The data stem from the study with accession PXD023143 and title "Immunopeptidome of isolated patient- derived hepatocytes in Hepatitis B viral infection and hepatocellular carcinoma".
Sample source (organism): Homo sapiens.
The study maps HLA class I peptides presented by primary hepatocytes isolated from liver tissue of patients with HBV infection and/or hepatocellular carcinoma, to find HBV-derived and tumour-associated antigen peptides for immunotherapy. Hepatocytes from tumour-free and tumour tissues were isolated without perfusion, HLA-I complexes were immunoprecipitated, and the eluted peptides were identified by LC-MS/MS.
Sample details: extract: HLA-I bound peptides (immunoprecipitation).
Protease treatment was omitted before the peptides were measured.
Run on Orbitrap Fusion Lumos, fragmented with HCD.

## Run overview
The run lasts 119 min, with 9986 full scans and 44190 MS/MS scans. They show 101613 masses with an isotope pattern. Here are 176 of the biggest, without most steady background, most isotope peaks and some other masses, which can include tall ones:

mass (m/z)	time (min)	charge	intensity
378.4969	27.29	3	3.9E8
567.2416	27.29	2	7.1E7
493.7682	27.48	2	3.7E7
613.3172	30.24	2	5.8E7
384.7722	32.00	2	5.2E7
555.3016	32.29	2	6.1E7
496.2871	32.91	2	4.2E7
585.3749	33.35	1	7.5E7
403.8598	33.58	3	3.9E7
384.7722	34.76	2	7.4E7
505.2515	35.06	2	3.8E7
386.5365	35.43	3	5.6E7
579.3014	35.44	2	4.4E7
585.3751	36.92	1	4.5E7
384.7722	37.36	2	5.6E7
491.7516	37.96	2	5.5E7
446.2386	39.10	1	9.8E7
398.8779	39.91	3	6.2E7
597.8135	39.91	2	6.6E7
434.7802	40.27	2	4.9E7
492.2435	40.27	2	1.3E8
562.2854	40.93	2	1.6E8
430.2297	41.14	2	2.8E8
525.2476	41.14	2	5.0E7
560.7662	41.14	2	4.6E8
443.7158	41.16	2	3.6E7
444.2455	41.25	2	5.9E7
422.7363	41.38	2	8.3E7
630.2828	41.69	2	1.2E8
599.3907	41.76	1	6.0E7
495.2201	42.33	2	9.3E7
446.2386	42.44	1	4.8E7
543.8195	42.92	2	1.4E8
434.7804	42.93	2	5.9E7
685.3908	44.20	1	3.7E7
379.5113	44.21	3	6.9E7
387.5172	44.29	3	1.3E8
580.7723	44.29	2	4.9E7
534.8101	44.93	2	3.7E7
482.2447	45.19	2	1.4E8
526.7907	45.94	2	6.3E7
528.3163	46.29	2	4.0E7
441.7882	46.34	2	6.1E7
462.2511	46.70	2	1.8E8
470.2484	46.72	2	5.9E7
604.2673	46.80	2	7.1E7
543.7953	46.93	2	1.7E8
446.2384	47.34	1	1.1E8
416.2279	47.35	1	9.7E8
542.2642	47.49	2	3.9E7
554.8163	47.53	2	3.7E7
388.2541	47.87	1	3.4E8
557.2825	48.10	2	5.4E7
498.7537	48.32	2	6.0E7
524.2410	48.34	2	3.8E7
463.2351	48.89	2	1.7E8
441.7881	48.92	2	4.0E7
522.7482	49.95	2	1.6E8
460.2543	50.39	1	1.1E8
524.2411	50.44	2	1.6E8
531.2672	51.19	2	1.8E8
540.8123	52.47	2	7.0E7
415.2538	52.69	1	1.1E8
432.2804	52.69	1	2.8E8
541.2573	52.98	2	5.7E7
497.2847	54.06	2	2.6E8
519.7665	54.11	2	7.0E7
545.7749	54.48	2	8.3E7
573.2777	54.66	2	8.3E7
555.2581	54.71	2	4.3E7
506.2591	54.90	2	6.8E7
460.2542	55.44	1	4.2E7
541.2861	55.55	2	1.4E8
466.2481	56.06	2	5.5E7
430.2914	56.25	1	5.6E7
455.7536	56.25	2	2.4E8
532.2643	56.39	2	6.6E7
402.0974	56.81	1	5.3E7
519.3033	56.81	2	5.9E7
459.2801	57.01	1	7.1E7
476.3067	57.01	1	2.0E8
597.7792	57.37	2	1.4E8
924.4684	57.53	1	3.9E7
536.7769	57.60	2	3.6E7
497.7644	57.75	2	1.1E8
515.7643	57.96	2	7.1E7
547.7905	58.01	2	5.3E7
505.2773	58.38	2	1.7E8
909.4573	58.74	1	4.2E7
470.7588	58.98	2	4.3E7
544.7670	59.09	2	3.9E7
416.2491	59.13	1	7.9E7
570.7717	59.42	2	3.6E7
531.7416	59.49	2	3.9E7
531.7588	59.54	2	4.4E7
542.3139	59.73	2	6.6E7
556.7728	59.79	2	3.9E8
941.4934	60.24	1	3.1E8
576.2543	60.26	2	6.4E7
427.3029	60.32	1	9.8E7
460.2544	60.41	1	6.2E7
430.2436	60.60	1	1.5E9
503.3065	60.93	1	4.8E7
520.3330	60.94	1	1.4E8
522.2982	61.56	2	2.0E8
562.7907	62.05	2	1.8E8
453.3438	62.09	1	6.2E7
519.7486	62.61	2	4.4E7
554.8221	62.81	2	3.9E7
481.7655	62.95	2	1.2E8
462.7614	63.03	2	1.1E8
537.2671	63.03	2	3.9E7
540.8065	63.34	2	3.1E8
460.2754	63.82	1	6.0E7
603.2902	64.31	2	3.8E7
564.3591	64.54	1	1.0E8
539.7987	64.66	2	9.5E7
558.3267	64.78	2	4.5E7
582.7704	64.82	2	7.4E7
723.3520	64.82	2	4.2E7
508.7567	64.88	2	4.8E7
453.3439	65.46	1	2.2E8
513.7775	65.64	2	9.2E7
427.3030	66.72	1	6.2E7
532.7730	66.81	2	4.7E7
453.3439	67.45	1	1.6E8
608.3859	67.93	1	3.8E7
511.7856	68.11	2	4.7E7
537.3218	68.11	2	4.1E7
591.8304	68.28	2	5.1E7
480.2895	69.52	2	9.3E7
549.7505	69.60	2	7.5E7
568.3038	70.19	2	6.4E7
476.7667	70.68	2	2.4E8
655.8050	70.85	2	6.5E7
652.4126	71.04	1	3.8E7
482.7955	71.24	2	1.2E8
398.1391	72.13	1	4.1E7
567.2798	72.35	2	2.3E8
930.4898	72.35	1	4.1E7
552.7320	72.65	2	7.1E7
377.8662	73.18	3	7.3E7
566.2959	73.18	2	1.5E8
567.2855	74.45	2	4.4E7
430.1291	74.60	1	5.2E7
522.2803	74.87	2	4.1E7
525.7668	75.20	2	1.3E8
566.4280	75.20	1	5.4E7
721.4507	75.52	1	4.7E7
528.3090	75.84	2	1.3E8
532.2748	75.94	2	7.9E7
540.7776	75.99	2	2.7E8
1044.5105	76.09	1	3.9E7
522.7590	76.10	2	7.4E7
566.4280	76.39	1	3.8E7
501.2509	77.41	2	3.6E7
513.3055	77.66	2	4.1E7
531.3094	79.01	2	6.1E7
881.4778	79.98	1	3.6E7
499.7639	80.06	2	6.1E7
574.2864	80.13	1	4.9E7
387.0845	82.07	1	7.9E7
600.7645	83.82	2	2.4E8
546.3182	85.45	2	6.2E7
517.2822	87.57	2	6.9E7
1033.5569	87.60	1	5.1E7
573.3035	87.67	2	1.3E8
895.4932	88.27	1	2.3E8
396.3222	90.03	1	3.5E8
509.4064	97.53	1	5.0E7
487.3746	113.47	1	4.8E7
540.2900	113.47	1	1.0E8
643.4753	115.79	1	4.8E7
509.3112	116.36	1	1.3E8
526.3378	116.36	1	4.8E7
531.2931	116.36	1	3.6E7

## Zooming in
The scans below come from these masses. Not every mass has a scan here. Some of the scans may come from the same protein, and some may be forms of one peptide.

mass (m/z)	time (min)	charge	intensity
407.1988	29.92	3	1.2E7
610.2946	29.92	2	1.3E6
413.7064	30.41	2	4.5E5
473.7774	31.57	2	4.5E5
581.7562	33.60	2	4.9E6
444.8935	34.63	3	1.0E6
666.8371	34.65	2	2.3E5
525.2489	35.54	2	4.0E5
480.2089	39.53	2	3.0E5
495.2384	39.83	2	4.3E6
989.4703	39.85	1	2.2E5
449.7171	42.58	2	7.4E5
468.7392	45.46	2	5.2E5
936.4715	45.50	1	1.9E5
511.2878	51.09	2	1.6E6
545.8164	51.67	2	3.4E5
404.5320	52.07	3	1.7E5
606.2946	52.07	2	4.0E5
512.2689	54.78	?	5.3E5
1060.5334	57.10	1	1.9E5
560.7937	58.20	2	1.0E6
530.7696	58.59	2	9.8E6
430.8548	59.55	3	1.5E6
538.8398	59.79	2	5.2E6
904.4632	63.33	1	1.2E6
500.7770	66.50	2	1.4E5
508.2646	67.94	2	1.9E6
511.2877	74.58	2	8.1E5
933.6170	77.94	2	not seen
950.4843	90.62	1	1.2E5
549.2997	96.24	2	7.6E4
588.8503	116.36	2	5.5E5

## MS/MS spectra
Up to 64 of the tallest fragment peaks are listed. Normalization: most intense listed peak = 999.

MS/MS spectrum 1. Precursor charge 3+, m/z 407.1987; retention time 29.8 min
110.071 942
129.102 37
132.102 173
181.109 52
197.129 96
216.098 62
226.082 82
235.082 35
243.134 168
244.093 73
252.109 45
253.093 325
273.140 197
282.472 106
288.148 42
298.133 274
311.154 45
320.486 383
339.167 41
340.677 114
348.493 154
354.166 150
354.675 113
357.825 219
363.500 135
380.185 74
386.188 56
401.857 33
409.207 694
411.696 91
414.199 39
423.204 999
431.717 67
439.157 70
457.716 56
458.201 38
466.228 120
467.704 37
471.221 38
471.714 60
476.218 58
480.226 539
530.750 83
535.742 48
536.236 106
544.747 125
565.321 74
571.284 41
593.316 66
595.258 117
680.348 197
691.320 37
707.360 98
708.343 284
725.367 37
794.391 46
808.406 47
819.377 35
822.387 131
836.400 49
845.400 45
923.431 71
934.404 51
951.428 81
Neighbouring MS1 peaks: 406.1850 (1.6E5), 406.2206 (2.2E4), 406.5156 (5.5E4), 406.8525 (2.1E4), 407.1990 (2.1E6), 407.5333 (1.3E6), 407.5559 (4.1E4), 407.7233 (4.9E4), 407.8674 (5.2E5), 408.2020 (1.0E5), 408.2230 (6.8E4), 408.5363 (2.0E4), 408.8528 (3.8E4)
Peptide: HDADRIHNEL
Probability correct: 0.99
Peak identities:
mz,ion
110.071,immonium H
132.102,y_1
216.098,internal-NE-CO
226.082,internal-NE-H2O
235.082,b_2-H2O
243.134,y_2-H2O
244.093,internal-NE
252.109,internal-HN
253.093,b_2
298.133,b_5++
354.675,b_6++
414.199,b_7-H2O++
423.204,b_7++
439.157,b_4
458.201,internal-DADR
471.221,b_8-H2O++
471.714,b_8-NH3++
480.226,b_8++
535.742,b_9-H2O++
536.236,b_9-NH3++
544.747,b_9++
595.258,b_5
680.348,a_6
691.320,b_6-NH3
708.343,b_6
845.400,b_7

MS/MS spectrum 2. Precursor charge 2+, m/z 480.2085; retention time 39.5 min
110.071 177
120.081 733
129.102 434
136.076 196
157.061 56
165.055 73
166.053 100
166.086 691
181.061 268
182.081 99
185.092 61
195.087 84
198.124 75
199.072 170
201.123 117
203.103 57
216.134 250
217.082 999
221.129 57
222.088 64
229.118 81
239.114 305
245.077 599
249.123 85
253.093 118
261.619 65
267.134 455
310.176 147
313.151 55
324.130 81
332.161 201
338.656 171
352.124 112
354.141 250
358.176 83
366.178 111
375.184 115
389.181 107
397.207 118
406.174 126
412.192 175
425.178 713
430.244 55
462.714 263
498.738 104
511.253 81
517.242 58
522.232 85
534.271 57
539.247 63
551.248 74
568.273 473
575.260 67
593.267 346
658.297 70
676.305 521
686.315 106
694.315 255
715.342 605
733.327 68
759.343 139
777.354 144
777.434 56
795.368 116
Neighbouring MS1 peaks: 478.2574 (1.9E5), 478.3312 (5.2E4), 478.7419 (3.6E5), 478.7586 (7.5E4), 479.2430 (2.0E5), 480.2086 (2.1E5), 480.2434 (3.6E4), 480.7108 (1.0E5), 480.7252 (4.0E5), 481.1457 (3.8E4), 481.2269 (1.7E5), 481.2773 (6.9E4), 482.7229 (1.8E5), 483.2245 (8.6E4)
Peptide: DEFGNSKY
Probability correct: 0.99
Peak identities:
mz,ion
120.081,immonium F
136.076,immonium Y
182.081,y_1
217.082,a_2
245.077,b_2
310.176,y_2
358.176,y_6++
397.207,y_3
406.174,internal-FGNS
511.253,y_4
551.248,y_5-NH3
568.273,y_5
715.342,y_6
Probable co-eluting peptide: THDAPATTF (2+), giving y_1 166.086, b_2 239.114, y_2 267.134, b_3 354.141, b_4 425.178, b_5 522.232, b_6 593.267, b_7 694.315, b_8 795.368

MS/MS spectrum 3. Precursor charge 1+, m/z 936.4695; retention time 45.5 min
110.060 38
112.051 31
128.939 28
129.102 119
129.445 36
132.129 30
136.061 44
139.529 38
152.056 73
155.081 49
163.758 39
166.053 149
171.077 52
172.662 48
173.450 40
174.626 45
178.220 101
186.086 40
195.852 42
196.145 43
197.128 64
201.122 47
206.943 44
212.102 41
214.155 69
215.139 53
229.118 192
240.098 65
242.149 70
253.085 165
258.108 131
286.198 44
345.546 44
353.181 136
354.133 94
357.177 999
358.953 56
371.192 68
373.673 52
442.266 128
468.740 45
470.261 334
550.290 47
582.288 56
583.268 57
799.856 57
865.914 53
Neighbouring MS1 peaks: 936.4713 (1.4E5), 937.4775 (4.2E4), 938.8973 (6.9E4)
Peptide: VEQIITSM[+15.9949]
Probability correct: 0.99
Peak identities:
mz,ion
166.053,y_1
197.128,internal-IT-H2O
201.122,a_2
214.155,internal-QI-CO
215.139,internal-IT
229.118,b_2
240.098,internal-EQ-H2O
242.149,internal-QI
253.085,y_2
258.108,internal-EQ
353.181,internal-EQI-H2O
354.133,y_3
357.177,b_3
371.192,internal-EQI
442.266,a_4
470.261,b_4

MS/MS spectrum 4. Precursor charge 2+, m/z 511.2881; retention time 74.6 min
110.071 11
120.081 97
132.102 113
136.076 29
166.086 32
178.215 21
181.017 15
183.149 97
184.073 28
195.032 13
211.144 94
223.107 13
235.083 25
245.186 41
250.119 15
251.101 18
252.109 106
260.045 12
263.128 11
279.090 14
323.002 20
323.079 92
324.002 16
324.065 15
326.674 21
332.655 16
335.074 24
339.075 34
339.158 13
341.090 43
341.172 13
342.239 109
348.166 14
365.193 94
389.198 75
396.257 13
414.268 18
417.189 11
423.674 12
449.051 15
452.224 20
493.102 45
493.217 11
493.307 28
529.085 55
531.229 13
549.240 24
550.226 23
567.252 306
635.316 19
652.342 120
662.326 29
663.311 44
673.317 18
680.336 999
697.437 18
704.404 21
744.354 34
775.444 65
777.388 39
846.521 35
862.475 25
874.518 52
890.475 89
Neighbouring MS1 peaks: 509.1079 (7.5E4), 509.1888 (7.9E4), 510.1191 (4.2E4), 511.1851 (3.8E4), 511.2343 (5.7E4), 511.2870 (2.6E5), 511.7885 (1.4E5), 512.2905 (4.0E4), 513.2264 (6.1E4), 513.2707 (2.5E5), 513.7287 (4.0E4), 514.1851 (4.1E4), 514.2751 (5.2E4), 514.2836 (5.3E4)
Peptide: NHISDLPLL
Probability correct: 0.99
Peak identities:
mz,ion
110.071,immonium H
132.102,y_1
183.149,internal-LP-CO
211.144,internal-LP
235.083,b_2-NH3
245.186,y_2
252.109,b_2
342.239,y_3
348.166,b_3-NH3
365.193,b_3
389.198,b_7++
452.224,b_4
549.240,b_5-H2O
550.226,b_5-NH3
567.252,b_5
652.342,a_6
662.326,b_6-H2O
663.311,b_6-NH3
680.336,b_6
777.388,b_7
862.475,a_8
890.475,b_8

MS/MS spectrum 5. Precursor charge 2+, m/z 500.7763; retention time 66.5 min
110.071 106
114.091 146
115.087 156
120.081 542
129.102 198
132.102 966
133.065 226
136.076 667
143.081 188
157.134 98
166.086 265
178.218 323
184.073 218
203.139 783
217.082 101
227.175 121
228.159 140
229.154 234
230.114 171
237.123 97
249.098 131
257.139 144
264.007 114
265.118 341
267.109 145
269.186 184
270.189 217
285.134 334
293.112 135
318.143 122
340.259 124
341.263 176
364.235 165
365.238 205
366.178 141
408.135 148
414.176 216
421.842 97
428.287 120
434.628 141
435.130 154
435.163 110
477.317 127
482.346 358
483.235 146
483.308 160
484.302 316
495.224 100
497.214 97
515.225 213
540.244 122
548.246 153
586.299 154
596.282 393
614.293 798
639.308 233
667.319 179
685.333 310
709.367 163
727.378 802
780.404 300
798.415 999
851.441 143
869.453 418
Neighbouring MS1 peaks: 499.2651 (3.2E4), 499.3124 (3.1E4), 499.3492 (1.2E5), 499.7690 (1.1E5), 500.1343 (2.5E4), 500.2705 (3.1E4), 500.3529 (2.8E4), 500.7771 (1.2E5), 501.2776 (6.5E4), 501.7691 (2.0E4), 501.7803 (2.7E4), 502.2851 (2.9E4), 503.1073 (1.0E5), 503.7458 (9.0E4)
Peptide: FHETVIAAL
Probability correct: 0.99
Peak identities:
mz,ion
110.071,immonium H
114.091,y_1-H2O
115.087,internal-AA-CO
120.081,immonium F
132.102,y_1
143.081,internal-AA
203.139,y_2
249.098,internal-HE-H2O
257.139,a_2
267.109,internal-HE
285.134,b_2
414.176,b_3
497.214,b_4-H2O
515.225,b_4
586.299,a_5
596.282,b_5-H2O
614.293,b_5
709.367,b_6-H2O
727.378,b_6
780.404,b_7-H2O
798.415,b_7
851.441,b_8-H2O
869.453,b_8

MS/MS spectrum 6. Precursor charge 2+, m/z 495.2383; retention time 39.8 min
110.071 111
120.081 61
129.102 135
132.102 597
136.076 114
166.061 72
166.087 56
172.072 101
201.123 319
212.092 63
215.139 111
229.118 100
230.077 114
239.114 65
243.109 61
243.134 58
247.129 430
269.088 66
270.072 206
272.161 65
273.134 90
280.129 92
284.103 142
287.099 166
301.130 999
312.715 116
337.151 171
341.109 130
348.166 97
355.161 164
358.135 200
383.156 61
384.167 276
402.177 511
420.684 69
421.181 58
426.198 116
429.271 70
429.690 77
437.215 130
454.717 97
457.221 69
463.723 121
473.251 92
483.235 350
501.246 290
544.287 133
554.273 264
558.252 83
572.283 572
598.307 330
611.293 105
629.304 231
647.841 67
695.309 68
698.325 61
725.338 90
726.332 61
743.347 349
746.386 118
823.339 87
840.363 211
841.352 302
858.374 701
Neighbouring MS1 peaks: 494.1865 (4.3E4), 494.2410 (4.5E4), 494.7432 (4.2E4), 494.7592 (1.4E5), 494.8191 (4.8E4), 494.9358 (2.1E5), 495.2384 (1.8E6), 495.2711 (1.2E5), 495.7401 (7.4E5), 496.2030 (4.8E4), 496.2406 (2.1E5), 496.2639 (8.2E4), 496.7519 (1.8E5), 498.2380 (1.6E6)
Peptide: YHTVAGNDI
Probability correct: 0.99
Peak identities:
mz,ion
110.071,immonium H
132.102,y_1
136.076,immonium Y
172.072,internal-GN
201.123,internal-TV
229.118,y_2-H2O
230.077,internal-ND
239.114,internal-HT
243.109,internal-AGN
247.129,y_2
272.161,internal-TVA
273.134,a_2
287.099,internal-GND
301.130,b_2
358.135,internal-AGND
384.167,b_3-H2O
402.177,b_3
420.684,b_8-H2O++
421.181,b_8-NH3++
429.690,b_8++
473.251,a_4
483.235,b_4-H2O
501.246,b_4
544.287,a_5
554.273,b_5-H2O
572.283,b_5
611.293,b_6-H2O
629.304,b_6
725.338,b_7-H2O
743.347,b_7
840.363,b_8-H2O
841.352,b_8-NH3
858.374,b_8

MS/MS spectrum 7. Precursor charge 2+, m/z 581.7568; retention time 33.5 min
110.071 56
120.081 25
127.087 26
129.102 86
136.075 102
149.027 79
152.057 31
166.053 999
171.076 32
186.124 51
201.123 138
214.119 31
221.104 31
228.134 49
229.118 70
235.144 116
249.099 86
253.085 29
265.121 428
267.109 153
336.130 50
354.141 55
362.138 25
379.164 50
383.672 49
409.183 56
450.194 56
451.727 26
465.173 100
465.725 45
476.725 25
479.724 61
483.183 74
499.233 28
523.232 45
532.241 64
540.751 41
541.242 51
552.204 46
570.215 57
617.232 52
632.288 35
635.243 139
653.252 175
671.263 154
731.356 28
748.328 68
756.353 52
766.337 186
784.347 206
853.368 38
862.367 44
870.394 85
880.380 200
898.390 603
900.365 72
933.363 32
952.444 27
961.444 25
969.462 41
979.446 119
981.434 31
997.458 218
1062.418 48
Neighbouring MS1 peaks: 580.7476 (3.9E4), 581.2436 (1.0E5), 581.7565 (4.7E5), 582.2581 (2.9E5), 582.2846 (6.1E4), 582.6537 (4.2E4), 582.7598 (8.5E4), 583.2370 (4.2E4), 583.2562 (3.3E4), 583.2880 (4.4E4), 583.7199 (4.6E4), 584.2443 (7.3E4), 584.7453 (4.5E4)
Peptide: EHSESTLNVM[+15.9949]
Probability correct: 0.99
Peak identities:
mz,ion
110.071,immonium H
166.053,y_1
186.124,internal-NV-CO
201.123,y_2-CH4SO
214.119,internal-NV
228.134,internal-LN
249.099,b_2-H2O
265.121,y_2
267.109,b_2
354.141,b_3
362.138,y_3-NH3
379.164,y_3
383.672,b_7-H2O++
465.173,b_4-H2O
483.183,b_4
499.233,b_9++
552.204,b_5-H2O
570.215,b_5
653.252,b_6-H2O
671.263,b_6
756.353,a_7
766.337,b_7-H2O
784.347,b_7
870.394,a_8
880.380,b_8-H2O
898.390,b_8
969.462,a_9
979.446,b_9-H2O
997.458,b_9

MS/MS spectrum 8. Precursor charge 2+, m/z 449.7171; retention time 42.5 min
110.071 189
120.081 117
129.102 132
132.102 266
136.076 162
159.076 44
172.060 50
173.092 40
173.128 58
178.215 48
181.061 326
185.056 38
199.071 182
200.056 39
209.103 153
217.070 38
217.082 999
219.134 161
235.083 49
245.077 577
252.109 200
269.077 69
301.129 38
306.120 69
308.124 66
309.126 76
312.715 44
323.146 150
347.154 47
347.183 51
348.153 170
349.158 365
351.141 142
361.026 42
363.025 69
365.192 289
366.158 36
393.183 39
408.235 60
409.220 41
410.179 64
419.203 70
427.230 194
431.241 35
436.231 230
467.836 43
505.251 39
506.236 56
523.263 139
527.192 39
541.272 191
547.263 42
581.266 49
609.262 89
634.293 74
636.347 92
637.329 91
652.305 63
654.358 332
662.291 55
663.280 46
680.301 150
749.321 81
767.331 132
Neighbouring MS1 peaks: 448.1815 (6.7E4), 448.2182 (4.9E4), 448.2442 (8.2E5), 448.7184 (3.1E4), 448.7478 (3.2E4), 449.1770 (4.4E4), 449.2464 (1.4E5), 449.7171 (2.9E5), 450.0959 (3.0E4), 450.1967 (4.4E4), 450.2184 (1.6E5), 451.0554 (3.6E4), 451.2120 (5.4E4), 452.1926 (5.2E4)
Peptide: DELNHASL
Probability correct: 0.70
Runners-up: DELNHASI (0.25)
These differ only by I and L, which have the same mass.
Peak identities for the leading candidate:
mz,ion
110.071,immonium H
132.102,y_1
159.076,internal-AS
209.103,internal-HA
217.082,a_2
219.134,y_2
245.077,b_2
252.109,internal-NH
323.146,internal-NHA
365.192,internal-LNH
409.220,y_4-H2O
410.179,internal-NHAS
427.230,y_4
436.231,internal-LNHA
523.263,y_5-H2O
541.272,y_5
581.266,a_5
609.262,b_5
636.347,y_6-H2O
637.329,y_6-NH3
652.305,a_6
654.358,y_6
662.291,b_6-H2O
663.280,b_6-NH3
680.301,b_6
749.321,b_7-H2O
767.331,b_7

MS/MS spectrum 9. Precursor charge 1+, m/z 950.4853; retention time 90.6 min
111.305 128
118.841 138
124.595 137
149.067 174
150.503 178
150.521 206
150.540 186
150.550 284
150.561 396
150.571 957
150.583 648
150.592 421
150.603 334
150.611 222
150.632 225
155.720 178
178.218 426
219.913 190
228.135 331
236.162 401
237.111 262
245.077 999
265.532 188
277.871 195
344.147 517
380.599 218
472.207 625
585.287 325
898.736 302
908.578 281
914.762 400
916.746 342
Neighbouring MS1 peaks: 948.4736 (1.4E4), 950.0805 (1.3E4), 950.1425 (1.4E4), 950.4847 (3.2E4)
Peptide: DEVQLFSL
Probability correct: 0.90
Peak identities:
mz,ion
245.077,b_2
344.147,b_3
472.207,b_4
585.287,b_5

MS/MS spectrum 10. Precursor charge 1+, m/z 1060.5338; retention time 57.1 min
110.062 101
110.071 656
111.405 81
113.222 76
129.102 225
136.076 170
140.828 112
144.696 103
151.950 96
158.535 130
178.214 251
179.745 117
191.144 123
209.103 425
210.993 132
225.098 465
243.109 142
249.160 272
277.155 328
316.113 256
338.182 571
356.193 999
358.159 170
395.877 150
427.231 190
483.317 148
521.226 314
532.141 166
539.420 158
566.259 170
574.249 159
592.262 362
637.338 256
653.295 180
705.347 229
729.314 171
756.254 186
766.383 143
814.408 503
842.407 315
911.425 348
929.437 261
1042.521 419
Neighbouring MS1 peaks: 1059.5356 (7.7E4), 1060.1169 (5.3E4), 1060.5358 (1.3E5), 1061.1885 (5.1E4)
Peptide: LYLDEAHSI
Probability correct: 0.60
Runners-up: LYIDEAHSI (0.35)
These differ only by I and L, which have the same mass.
Peak identities for the leading candidate:
mz,ion
110.071,immonium H
136.076,immonium Y
209.103,internal-AH
225.098,internal-HS
249.160,a_2
277.155,b_2
316.113,internal-DEA
338.182,y_3-H2O
356.193,y_3
358.159,internal-LDE
427.231,y_4
521.226,internal-YLDE
653.295,y_6-H2O
705.347,b_6
814.408,a_7
842.407,b_7
911.425,b_8-H2O
929.437,b_8
1042.521,p-H2O

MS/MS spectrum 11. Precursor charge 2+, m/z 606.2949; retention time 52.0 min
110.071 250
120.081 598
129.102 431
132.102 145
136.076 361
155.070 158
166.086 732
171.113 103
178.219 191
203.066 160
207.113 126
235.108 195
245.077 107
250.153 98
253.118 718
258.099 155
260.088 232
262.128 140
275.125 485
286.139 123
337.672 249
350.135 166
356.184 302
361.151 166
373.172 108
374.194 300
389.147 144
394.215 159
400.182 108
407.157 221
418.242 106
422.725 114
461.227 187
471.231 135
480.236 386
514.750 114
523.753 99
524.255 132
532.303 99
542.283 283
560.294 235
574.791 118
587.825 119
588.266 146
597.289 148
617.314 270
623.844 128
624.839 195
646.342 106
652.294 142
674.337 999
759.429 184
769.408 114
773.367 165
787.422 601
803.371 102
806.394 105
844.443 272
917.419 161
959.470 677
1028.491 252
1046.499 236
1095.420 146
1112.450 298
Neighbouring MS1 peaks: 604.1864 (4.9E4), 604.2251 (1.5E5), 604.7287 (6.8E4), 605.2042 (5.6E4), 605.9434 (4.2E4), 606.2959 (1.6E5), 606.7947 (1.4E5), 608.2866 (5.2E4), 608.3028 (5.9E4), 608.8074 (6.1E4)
Peptide: HHVSVGGLGDSF
Probability correct: 0.99
Peak identities:
mz,ion
110.071,immonium H
120.081,immonium F
166.086,y_1
171.113,internal-GL
203.066,internal-DS
235.108,y_2-H2O
253.118,y_2
260.088,internal-GDS
275.125,b_2
286.139,internal-LGD
337.672,b_7++
350.135,y_3-H2O
356.184,b_3-H2O
373.172,internal-LGDS
374.194,b_3
394.215,b_8++
407.157,y_4-H2O
422.725,b_9++
461.227,b_4
471.231,b_10-H2O++
480.236,b_10++
514.750,b_11-H2O++
523.753,b_11++
532.303,a_5
542.283,b_5-H2O
560.294,b_5
597.289,p-H2O++
617.314,b_6
646.342,a_7
652.294,y_7
674.337,b_7
759.429,a_8
769.408,b_8-H2O
787.422,b_8
844.443,b_9
959.470,b_10
1028.491,b_11-H2O
1046.499,b_11

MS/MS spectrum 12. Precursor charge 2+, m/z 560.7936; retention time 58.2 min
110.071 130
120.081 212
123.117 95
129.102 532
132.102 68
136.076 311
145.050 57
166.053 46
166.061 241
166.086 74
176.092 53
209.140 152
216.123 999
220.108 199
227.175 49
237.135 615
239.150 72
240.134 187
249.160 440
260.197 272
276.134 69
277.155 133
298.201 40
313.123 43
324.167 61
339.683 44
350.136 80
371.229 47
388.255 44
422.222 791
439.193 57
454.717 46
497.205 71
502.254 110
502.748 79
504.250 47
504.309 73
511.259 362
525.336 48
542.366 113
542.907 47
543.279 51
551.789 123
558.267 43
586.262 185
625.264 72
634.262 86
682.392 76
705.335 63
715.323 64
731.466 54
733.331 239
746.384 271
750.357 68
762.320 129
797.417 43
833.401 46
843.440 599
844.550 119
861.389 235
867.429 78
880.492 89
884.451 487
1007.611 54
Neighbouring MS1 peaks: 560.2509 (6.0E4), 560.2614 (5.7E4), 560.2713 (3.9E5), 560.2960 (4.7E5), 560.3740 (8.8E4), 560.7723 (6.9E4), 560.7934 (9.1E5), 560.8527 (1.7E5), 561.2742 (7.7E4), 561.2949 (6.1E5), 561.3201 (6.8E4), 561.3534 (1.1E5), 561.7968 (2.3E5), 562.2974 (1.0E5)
Peptide: VHSDFFQKL
Probability correct: 0.99
Peak identities:
mz,ion
110.071,immonium H
120.081,immonium F
132.102,y_1
209.140,a_2
237.135,b_2
260.197,y_2
324.167,b_3
350.136,internal-SDF
371.229,y_3-NH3
388.255,y_3
439.193,b_4
497.205,internal-SDFF
502.254,y_8-H2O++
502.748,y_8-NH3++
511.259,y_8++
551.789,p-H2O++
558.267,a_5
586.262,b_5
682.392,y_5
705.335,a_6
715.323,b_6-H2O
733.331,b_6
797.417,y_6
861.389,b_7
867.429,y_7-NH3
884.451,y_7

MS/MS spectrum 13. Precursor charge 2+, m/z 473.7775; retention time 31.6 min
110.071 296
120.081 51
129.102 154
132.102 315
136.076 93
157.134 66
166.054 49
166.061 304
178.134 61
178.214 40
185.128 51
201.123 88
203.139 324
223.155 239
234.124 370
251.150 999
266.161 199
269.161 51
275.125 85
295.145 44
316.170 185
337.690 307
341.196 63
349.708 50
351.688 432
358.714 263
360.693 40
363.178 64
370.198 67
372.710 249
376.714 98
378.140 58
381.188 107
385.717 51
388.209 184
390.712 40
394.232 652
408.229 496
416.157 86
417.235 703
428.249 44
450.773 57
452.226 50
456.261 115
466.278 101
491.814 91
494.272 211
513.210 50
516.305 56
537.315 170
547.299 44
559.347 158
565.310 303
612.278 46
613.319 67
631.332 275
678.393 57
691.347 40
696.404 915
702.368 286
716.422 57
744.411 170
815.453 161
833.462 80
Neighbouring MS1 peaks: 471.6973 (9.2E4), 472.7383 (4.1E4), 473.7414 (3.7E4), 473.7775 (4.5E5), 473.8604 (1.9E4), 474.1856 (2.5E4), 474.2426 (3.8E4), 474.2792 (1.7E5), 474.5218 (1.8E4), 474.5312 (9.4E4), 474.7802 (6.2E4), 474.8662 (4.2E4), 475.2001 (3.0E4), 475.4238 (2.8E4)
Peptide: LHHKDIAL
Probability correct: 0.99
Peak identities:
mz,ion
110.071,immonium H
132.102,y_1
185.128,y_2-H2O
203.139,y_2
223.155,a_2
251.150,b_2
266.161,internal-HK
275.125,internal-HH
316.170,b_5++
370.198,b_3-H2O
372.710,b_6++
381.188,internal-HKD
388.209,b_3
408.229,b_7++
417.235,y_7++
428.249,internal-KDIA
494.272,internal-HKDI
516.305,b_4
559.347,y_5
613.319,b_5-H2O
631.332,b_5
678.393,y_6-H2O
696.404,y_6
716.422,a_6
744.411,b_6
815.453,b_7
833.462,y_7

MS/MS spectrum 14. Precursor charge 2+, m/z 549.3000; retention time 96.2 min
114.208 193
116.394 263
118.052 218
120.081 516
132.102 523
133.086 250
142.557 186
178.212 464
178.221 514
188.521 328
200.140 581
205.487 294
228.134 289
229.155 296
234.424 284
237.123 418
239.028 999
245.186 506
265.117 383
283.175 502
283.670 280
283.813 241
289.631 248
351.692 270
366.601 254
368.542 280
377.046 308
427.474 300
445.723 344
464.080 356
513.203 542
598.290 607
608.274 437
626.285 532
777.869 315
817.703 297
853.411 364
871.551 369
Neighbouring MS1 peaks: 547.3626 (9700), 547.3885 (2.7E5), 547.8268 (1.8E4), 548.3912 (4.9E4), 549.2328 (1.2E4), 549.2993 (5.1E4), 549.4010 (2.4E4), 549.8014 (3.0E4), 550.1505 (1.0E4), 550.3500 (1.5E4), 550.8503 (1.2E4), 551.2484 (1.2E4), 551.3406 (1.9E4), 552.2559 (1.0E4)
Peptide: TYTM[+15.9949]ILNLL
Probability correct: 0.99
Peak identities:
mz,ion
132.102,y_1
237.123,a_2
245.186,y_2
265.117,b_2
513.203,b_4
598.290,a_5
608.274,b_5-H2O
626.285,b_5
853.411,b_7

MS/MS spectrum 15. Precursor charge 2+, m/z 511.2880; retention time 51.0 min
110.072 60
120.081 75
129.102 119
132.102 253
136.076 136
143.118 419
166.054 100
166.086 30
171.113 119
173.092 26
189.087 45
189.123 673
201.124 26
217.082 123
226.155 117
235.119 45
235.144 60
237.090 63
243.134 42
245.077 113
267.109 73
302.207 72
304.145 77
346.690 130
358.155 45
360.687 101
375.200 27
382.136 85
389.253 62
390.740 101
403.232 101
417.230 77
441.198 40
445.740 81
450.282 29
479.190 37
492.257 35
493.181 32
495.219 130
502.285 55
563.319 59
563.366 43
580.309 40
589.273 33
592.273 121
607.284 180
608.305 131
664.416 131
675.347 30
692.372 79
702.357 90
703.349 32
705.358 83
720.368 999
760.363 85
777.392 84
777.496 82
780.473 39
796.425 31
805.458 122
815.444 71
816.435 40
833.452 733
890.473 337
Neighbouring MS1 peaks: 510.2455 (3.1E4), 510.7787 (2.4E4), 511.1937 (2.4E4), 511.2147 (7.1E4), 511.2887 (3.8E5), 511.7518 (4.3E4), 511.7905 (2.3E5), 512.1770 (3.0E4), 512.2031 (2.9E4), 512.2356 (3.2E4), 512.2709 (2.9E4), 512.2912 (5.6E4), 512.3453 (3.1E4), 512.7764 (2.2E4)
Peptide: KPHEDIIGI
Probability correct: 0.99
Peak identities:
mz,ion
110.072,immonium H
132.102,y_1
171.113,y_2-H2O
189.123,y_2
217.082,internal-ED-CO
226.155,b_2
235.119,internal-PH
245.077,internal-ED
267.109,internal-HE
302.207,y_3
304.145,b_5++
360.687,b_6++
382.136,internal-HED
417.230,b_7++
445.740,b_8++
479.190,internal-PHED
492.257,b_4
495.219,internal-HEDI
502.285,p-H2O++
589.273,b_5-H2O
592.273,internal-PHEDI
607.284,b_5
692.372,a_6
702.357,b_6-H2O
705.358,internal-PHEDII
720.368,b_6
796.425,y_7
805.458,a_7
815.444,b_7-H2O
833.452,b_7
890.473,b_8

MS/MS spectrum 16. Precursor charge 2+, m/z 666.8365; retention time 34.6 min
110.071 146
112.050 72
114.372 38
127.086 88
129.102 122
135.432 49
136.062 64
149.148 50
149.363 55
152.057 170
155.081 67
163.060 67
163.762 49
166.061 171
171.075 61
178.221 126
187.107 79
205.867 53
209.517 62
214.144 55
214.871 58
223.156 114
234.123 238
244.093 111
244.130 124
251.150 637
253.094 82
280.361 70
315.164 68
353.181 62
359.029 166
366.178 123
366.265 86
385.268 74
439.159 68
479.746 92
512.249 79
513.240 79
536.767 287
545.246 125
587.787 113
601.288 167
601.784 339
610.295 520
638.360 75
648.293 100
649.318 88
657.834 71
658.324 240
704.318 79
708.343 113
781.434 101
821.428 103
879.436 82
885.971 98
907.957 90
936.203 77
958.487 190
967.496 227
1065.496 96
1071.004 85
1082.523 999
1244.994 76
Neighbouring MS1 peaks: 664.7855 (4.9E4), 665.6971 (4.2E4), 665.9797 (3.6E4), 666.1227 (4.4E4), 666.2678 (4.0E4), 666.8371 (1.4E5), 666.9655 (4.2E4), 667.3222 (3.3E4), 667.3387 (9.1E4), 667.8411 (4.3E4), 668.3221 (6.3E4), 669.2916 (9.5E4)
Against scan 1, this peptide measures about 113.08 Da heavier. Shifted by that mass, divided by the ion's charge: scan 1's b_2 to 366.178 (b_3 here), b_5 to 708.343 (b_6 here), b_6 to 821.428 (b_7 here), b_7 to 958.487 (b_8 here), b_7++ to 479.746 (b_8++ here).
Peptide: LHDADRIHNEL
Probability correct: 0.99
Peak identities:
mz,ion
110.071,immonium H
223.156,a_2
244.093,internal-NE
251.150,b_2
253.094,internal-HD
366.178,b_3
439.159,internal-HDAD
479.746,b_8++
512.249,y_4
536.767,b_9++
601.288,b_10++
601.784,y_10-NH3++
610.295,y_10++
657.834,p-H2O++
658.324,p-NH3++
708.343,b_6
781.434,y_6
821.428,b_7
879.436,y_7-NH3
958.487,b_8
967.496,y_8
1065.496,y_9-NH3
1082.523,y_9

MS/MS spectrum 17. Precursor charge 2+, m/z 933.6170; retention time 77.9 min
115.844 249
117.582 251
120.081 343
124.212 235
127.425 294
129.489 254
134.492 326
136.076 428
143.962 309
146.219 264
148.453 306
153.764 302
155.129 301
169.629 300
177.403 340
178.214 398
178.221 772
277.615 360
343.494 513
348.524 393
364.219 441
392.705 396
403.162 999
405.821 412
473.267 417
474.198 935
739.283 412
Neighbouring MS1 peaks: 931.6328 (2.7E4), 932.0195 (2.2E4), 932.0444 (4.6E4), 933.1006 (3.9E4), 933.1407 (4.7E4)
Peptide: unidentified

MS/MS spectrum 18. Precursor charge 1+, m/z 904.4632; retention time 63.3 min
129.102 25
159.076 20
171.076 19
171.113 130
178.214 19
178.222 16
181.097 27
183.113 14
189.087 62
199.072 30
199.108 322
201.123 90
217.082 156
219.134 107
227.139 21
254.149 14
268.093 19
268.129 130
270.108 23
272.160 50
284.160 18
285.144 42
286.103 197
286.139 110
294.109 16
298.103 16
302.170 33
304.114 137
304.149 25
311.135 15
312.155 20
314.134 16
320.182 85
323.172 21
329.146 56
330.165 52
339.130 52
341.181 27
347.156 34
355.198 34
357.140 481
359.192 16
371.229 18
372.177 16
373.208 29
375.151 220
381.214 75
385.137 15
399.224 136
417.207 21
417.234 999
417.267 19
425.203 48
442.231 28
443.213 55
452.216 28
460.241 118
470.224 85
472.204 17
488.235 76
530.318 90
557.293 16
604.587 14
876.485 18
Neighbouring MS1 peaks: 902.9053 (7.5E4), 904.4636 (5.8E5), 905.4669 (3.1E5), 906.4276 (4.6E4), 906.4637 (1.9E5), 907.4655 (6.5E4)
Peptide: SESALPTSL
Probability correct: 0.99
Peak identities:
mz,ion
159.076,internal-SA
171.113,internal-PT-CO
181.097,internal-PT-H2O
189.087,a_2
199.108,internal-PT
201.123,y_2-H2O
217.082,b_2
219.134,y_2
254.149,internal-SAL-H2O
268.129,internal-PTS-H2O
272.160,internal-SAL
286.139,internal-PTS
302.170,y_3-H2O
304.114,b_3
320.182,y_3
347.156,a_4
357.140,b_4-H2O
375.151,b_4
399.224,y_4-H2O
417.234,y_4
460.241,a_5
470.224,b_5-H2O
488.235,b_5
530.318,y_5

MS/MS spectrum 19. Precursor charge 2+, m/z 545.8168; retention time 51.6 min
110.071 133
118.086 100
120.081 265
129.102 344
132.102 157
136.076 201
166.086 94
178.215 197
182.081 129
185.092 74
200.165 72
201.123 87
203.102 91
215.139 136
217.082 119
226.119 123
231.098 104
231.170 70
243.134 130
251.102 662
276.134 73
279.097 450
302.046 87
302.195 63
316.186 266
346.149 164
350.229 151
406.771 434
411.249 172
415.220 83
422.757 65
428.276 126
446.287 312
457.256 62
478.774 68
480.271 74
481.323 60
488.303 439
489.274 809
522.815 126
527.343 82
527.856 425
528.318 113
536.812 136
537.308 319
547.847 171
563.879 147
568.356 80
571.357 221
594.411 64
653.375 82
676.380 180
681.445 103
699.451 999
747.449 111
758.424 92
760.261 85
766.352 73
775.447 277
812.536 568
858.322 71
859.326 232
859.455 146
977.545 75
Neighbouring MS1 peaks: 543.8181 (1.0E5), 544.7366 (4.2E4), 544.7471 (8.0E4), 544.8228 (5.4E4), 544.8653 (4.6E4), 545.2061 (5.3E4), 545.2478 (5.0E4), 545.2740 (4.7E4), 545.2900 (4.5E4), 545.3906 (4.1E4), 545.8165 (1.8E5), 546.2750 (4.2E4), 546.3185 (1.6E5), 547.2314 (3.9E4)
Peptide: DYIKRVPSI
Probability correct: 0.99
Peak identities:
mz,ion
132.102,y_1
136.076,immonium Y
185.092,internal-PS
201.123,y_2-H2O
251.102,a_2
279.097,b_2
316.186,y_3
350.229,y_6++
406.771,y_7++
480.271,b_8++
481.323,internal-KRVP
488.303,y_8++
536.812,p-H2O++
537.308,p-NH3++
571.357,y_5
676.380,b_5
681.445,y_6-H2O
699.451,y_6
747.449,a_6
758.424,b_6-NH3
775.447,b_6
812.536,y_7

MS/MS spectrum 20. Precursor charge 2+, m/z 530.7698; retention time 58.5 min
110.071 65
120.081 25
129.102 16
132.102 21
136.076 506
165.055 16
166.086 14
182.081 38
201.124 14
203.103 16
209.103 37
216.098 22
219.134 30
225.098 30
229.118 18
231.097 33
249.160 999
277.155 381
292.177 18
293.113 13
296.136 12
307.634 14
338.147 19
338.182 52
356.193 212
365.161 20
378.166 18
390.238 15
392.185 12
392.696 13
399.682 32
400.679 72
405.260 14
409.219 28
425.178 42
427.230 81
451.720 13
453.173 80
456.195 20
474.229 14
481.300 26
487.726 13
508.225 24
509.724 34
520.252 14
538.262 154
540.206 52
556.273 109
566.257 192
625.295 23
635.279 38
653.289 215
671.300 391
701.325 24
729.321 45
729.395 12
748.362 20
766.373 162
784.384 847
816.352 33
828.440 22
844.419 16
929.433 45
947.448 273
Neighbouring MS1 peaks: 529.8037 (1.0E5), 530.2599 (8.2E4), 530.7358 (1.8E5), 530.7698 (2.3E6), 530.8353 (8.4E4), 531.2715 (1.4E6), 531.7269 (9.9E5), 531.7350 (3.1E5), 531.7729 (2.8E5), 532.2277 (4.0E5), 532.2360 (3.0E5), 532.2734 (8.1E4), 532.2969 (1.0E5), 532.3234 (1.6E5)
Peptide: LYLDEAHSI
Probability correct: 0.60
Runners-up: LYIDEAHSI (0.35)
These differ only by I and L, which have the same mass.
Peak identities for the leading candidate:
mz,ion
110.071,immonium H
132.102,y_1
136.076,immonium Y
201.124,y_2-H2O
209.103,internal-AH
219.134,y_2
225.098,internal-HS
229.118,internal-LD
249.160,a_2
277.155,b_2
296.136,internal-AHS
338.147,internal-EAH
338.182,y_3-H2O
356.193,y_3
390.238,b_3
392.185,internal-YLD
392.696,y_7++
409.219,y_4-H2O
425.178,internal-EAHS
427.230,y_4
453.173,internal-DEAH
474.229,y_8++
538.262,y_5-H2O
556.273,y_5
653.289,y_6-H2O
671.300,y_6
766.373,y_7-H2O
784.384,y_7
929.433,b_8
947.448,y_8

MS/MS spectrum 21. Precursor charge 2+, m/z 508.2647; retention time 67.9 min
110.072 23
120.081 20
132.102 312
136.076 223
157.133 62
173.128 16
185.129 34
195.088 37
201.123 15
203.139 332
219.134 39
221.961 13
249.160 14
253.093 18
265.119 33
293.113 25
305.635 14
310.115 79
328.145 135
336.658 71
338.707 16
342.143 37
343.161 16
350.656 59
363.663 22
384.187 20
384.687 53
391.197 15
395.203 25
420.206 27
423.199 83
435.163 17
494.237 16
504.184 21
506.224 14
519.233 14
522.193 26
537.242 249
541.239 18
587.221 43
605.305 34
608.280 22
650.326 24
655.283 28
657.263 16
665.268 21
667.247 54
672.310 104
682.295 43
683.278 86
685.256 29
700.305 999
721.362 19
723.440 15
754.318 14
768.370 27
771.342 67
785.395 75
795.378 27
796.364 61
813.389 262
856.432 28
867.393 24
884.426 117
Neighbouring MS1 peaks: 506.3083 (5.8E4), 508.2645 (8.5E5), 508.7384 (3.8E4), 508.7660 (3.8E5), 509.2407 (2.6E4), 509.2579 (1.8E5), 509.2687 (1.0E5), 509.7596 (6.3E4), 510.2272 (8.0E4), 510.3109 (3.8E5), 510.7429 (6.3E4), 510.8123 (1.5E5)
Peptide: GHDINYLAL
Probability correct: 0.99
Peak identities:
mz,ion
110.072,immonium H
132.102,y_1
136.076,immonium Y
185.129,y_2-H2O
195.088,b_2
203.139,y_2
253.093,internal-HD
310.115,b_3
342.143,b_6-NH3++
343.161,internal-DIN
350.656,b_6++
391.197,internal-INY
395.203,a_4
423.199,b_4
506.224,internal-DINY
519.233,b_5-H2O
537.242,b_5
672.310,a_6
682.295,b_6-H2O
683.278,b_6-NH3
700.305,b_6
785.395,a_7
795.378,b_7-H2O
796.364,b_7-NH3
813.389,b_7
856.432,a_8
867.393,b_8-NH3
884.426,b_8

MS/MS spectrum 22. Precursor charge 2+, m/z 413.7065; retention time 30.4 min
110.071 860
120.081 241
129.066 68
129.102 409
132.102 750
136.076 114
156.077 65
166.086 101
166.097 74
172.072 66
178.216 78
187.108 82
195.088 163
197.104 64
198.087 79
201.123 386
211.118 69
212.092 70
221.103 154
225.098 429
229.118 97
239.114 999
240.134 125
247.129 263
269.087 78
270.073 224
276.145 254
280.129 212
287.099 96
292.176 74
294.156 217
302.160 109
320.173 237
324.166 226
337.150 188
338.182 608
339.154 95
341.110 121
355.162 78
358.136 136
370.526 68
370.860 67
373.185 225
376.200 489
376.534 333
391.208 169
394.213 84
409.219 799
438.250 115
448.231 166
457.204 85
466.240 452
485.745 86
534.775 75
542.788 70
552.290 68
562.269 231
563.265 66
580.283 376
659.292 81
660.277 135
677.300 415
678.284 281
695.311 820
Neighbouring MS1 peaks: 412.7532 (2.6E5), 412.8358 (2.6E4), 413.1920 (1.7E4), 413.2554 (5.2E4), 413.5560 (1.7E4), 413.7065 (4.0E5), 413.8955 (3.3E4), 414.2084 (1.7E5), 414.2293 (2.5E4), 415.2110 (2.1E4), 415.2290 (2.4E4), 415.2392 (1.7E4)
Relative to scan 6, the neutral mass is about 163.06 Da lighter. Shared peaks include scan 6's y_1 and y_2. Shifted by that mass: scan 6's b_3 to 239.114 (b_2 here), b_4 to 338.182 (b_3 here), b_5 to 409.219 (b_4 here), b_6 to 466.240 (b_5 here), b_7 to 580.283 (b_6 here).
Peptide: HTVAGNDI
Probability correct: 0.99
Peak identities:
mz,ion
110.071,immonium H
129.066,internal-AG
132.102,y_1
172.072,internal-GN
201.123,internal-TV
211.118,a_2
221.103,b_2-H2O
229.118,y_2-H2O
239.114,b_2
247.129,y_2
287.099,internal-GND
320.173,b_3-H2O
338.182,b_3
339.154,b_7-H2O++
358.136,internal-AGND
391.208,b_4-H2O
409.219,b_4
448.231,b_5-H2O
466.240,b_5
552.290,a_6
562.269,b_6-H2O
580.283,b_6
677.300,b_7-H2O
678.284,b_7-NH3
695.311,b_7

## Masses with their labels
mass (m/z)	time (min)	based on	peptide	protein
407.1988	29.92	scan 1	HDADRIHNEL	PI4KA
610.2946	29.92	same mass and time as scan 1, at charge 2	HDADRIHNEL	PI4KA
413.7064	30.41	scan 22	HTVAGNDI	PI4KA
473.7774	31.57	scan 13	LHHKDIAL	IBTK
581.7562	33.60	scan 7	EHSESTLNVM[+15.9949]	PI4KA
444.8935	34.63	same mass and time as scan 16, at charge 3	LHDADRIHNEL	PI4KA
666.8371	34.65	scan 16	LHDADRIHNEL	PI4KA
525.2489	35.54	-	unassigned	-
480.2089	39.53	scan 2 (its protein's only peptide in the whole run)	DEFGNSKY	GTF2B (rests on one peptide)
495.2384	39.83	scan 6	YHTVAGNDI	PI4KA
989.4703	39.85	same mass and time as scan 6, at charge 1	YHTVAGNDI	PI4KA
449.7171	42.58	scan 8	DELNHASL (I or L uncertain)	SPTLC2 (or a close relative)
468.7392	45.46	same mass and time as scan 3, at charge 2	VEQIITSM[+15.9949]	SPTLC2
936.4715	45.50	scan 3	VEQIITSM[+15.9949]	SPTLC2
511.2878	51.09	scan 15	KPHEDIIGI	INPP5F
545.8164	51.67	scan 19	DYIKRVPSI	THOC2
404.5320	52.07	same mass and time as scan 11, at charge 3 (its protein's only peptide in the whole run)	HHVSVGGLGDSF	MAN1A1 (or a close relative) (rests on one peptide)
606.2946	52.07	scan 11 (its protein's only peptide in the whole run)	HHVSVGGLGDSF	MAN1A1 (or a close relative) (rests on one peptide)
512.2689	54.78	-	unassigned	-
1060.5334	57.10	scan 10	LYLDEAHSI (I or L uncertain)	SPTLC2 (or a close relative)
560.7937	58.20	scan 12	VHSDFFQKL	IBTK
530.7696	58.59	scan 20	LYLDEAHSI (I or L uncertain)	SPTLC2 (or a close relative)
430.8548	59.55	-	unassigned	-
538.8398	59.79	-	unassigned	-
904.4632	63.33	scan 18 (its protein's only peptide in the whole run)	SESALPTSL	CREBBP (rests on one peptide)
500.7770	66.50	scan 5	FHETVIAAL	RANBP6
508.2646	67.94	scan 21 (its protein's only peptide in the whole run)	GHDINYLAL	AMACR (rests on one peptide)
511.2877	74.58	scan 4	NHISDLPLL	IBTK
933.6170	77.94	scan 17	unassigned	-
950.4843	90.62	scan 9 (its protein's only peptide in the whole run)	DEVQLFSL	IFTAP (rests on one peptide)
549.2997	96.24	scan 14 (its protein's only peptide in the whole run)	TYTM[+15.9949]ILNLL	SKIC2 (rests on one peptide)
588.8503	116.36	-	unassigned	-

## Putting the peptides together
- Scans 1, 6, 7, 16 and 22: 5 peptides of Phosphatidylinositol 4-kinase alpha (PI4KA, P42356). These scans cover residues 418-428, 528-536 and 543-552 of its 2102 residues.
- Scans 3, 8, 10 and 20: 3 peptides of Serine palmitoyltransferase 2 (SPTLC2, O15270). These scans cover residues 259-266, 341-349 and 416-423 of its 562 residues. 2 of the peptides could also come from a close relative.
- Scans 4, 12 and 13: 3 peptides of Inhibitor of Bruton tyrosine kinase (IBTK, Q9P2D0). These scans cover residues 335-342, 584-592 and 1254-1262 of its 1353 residues.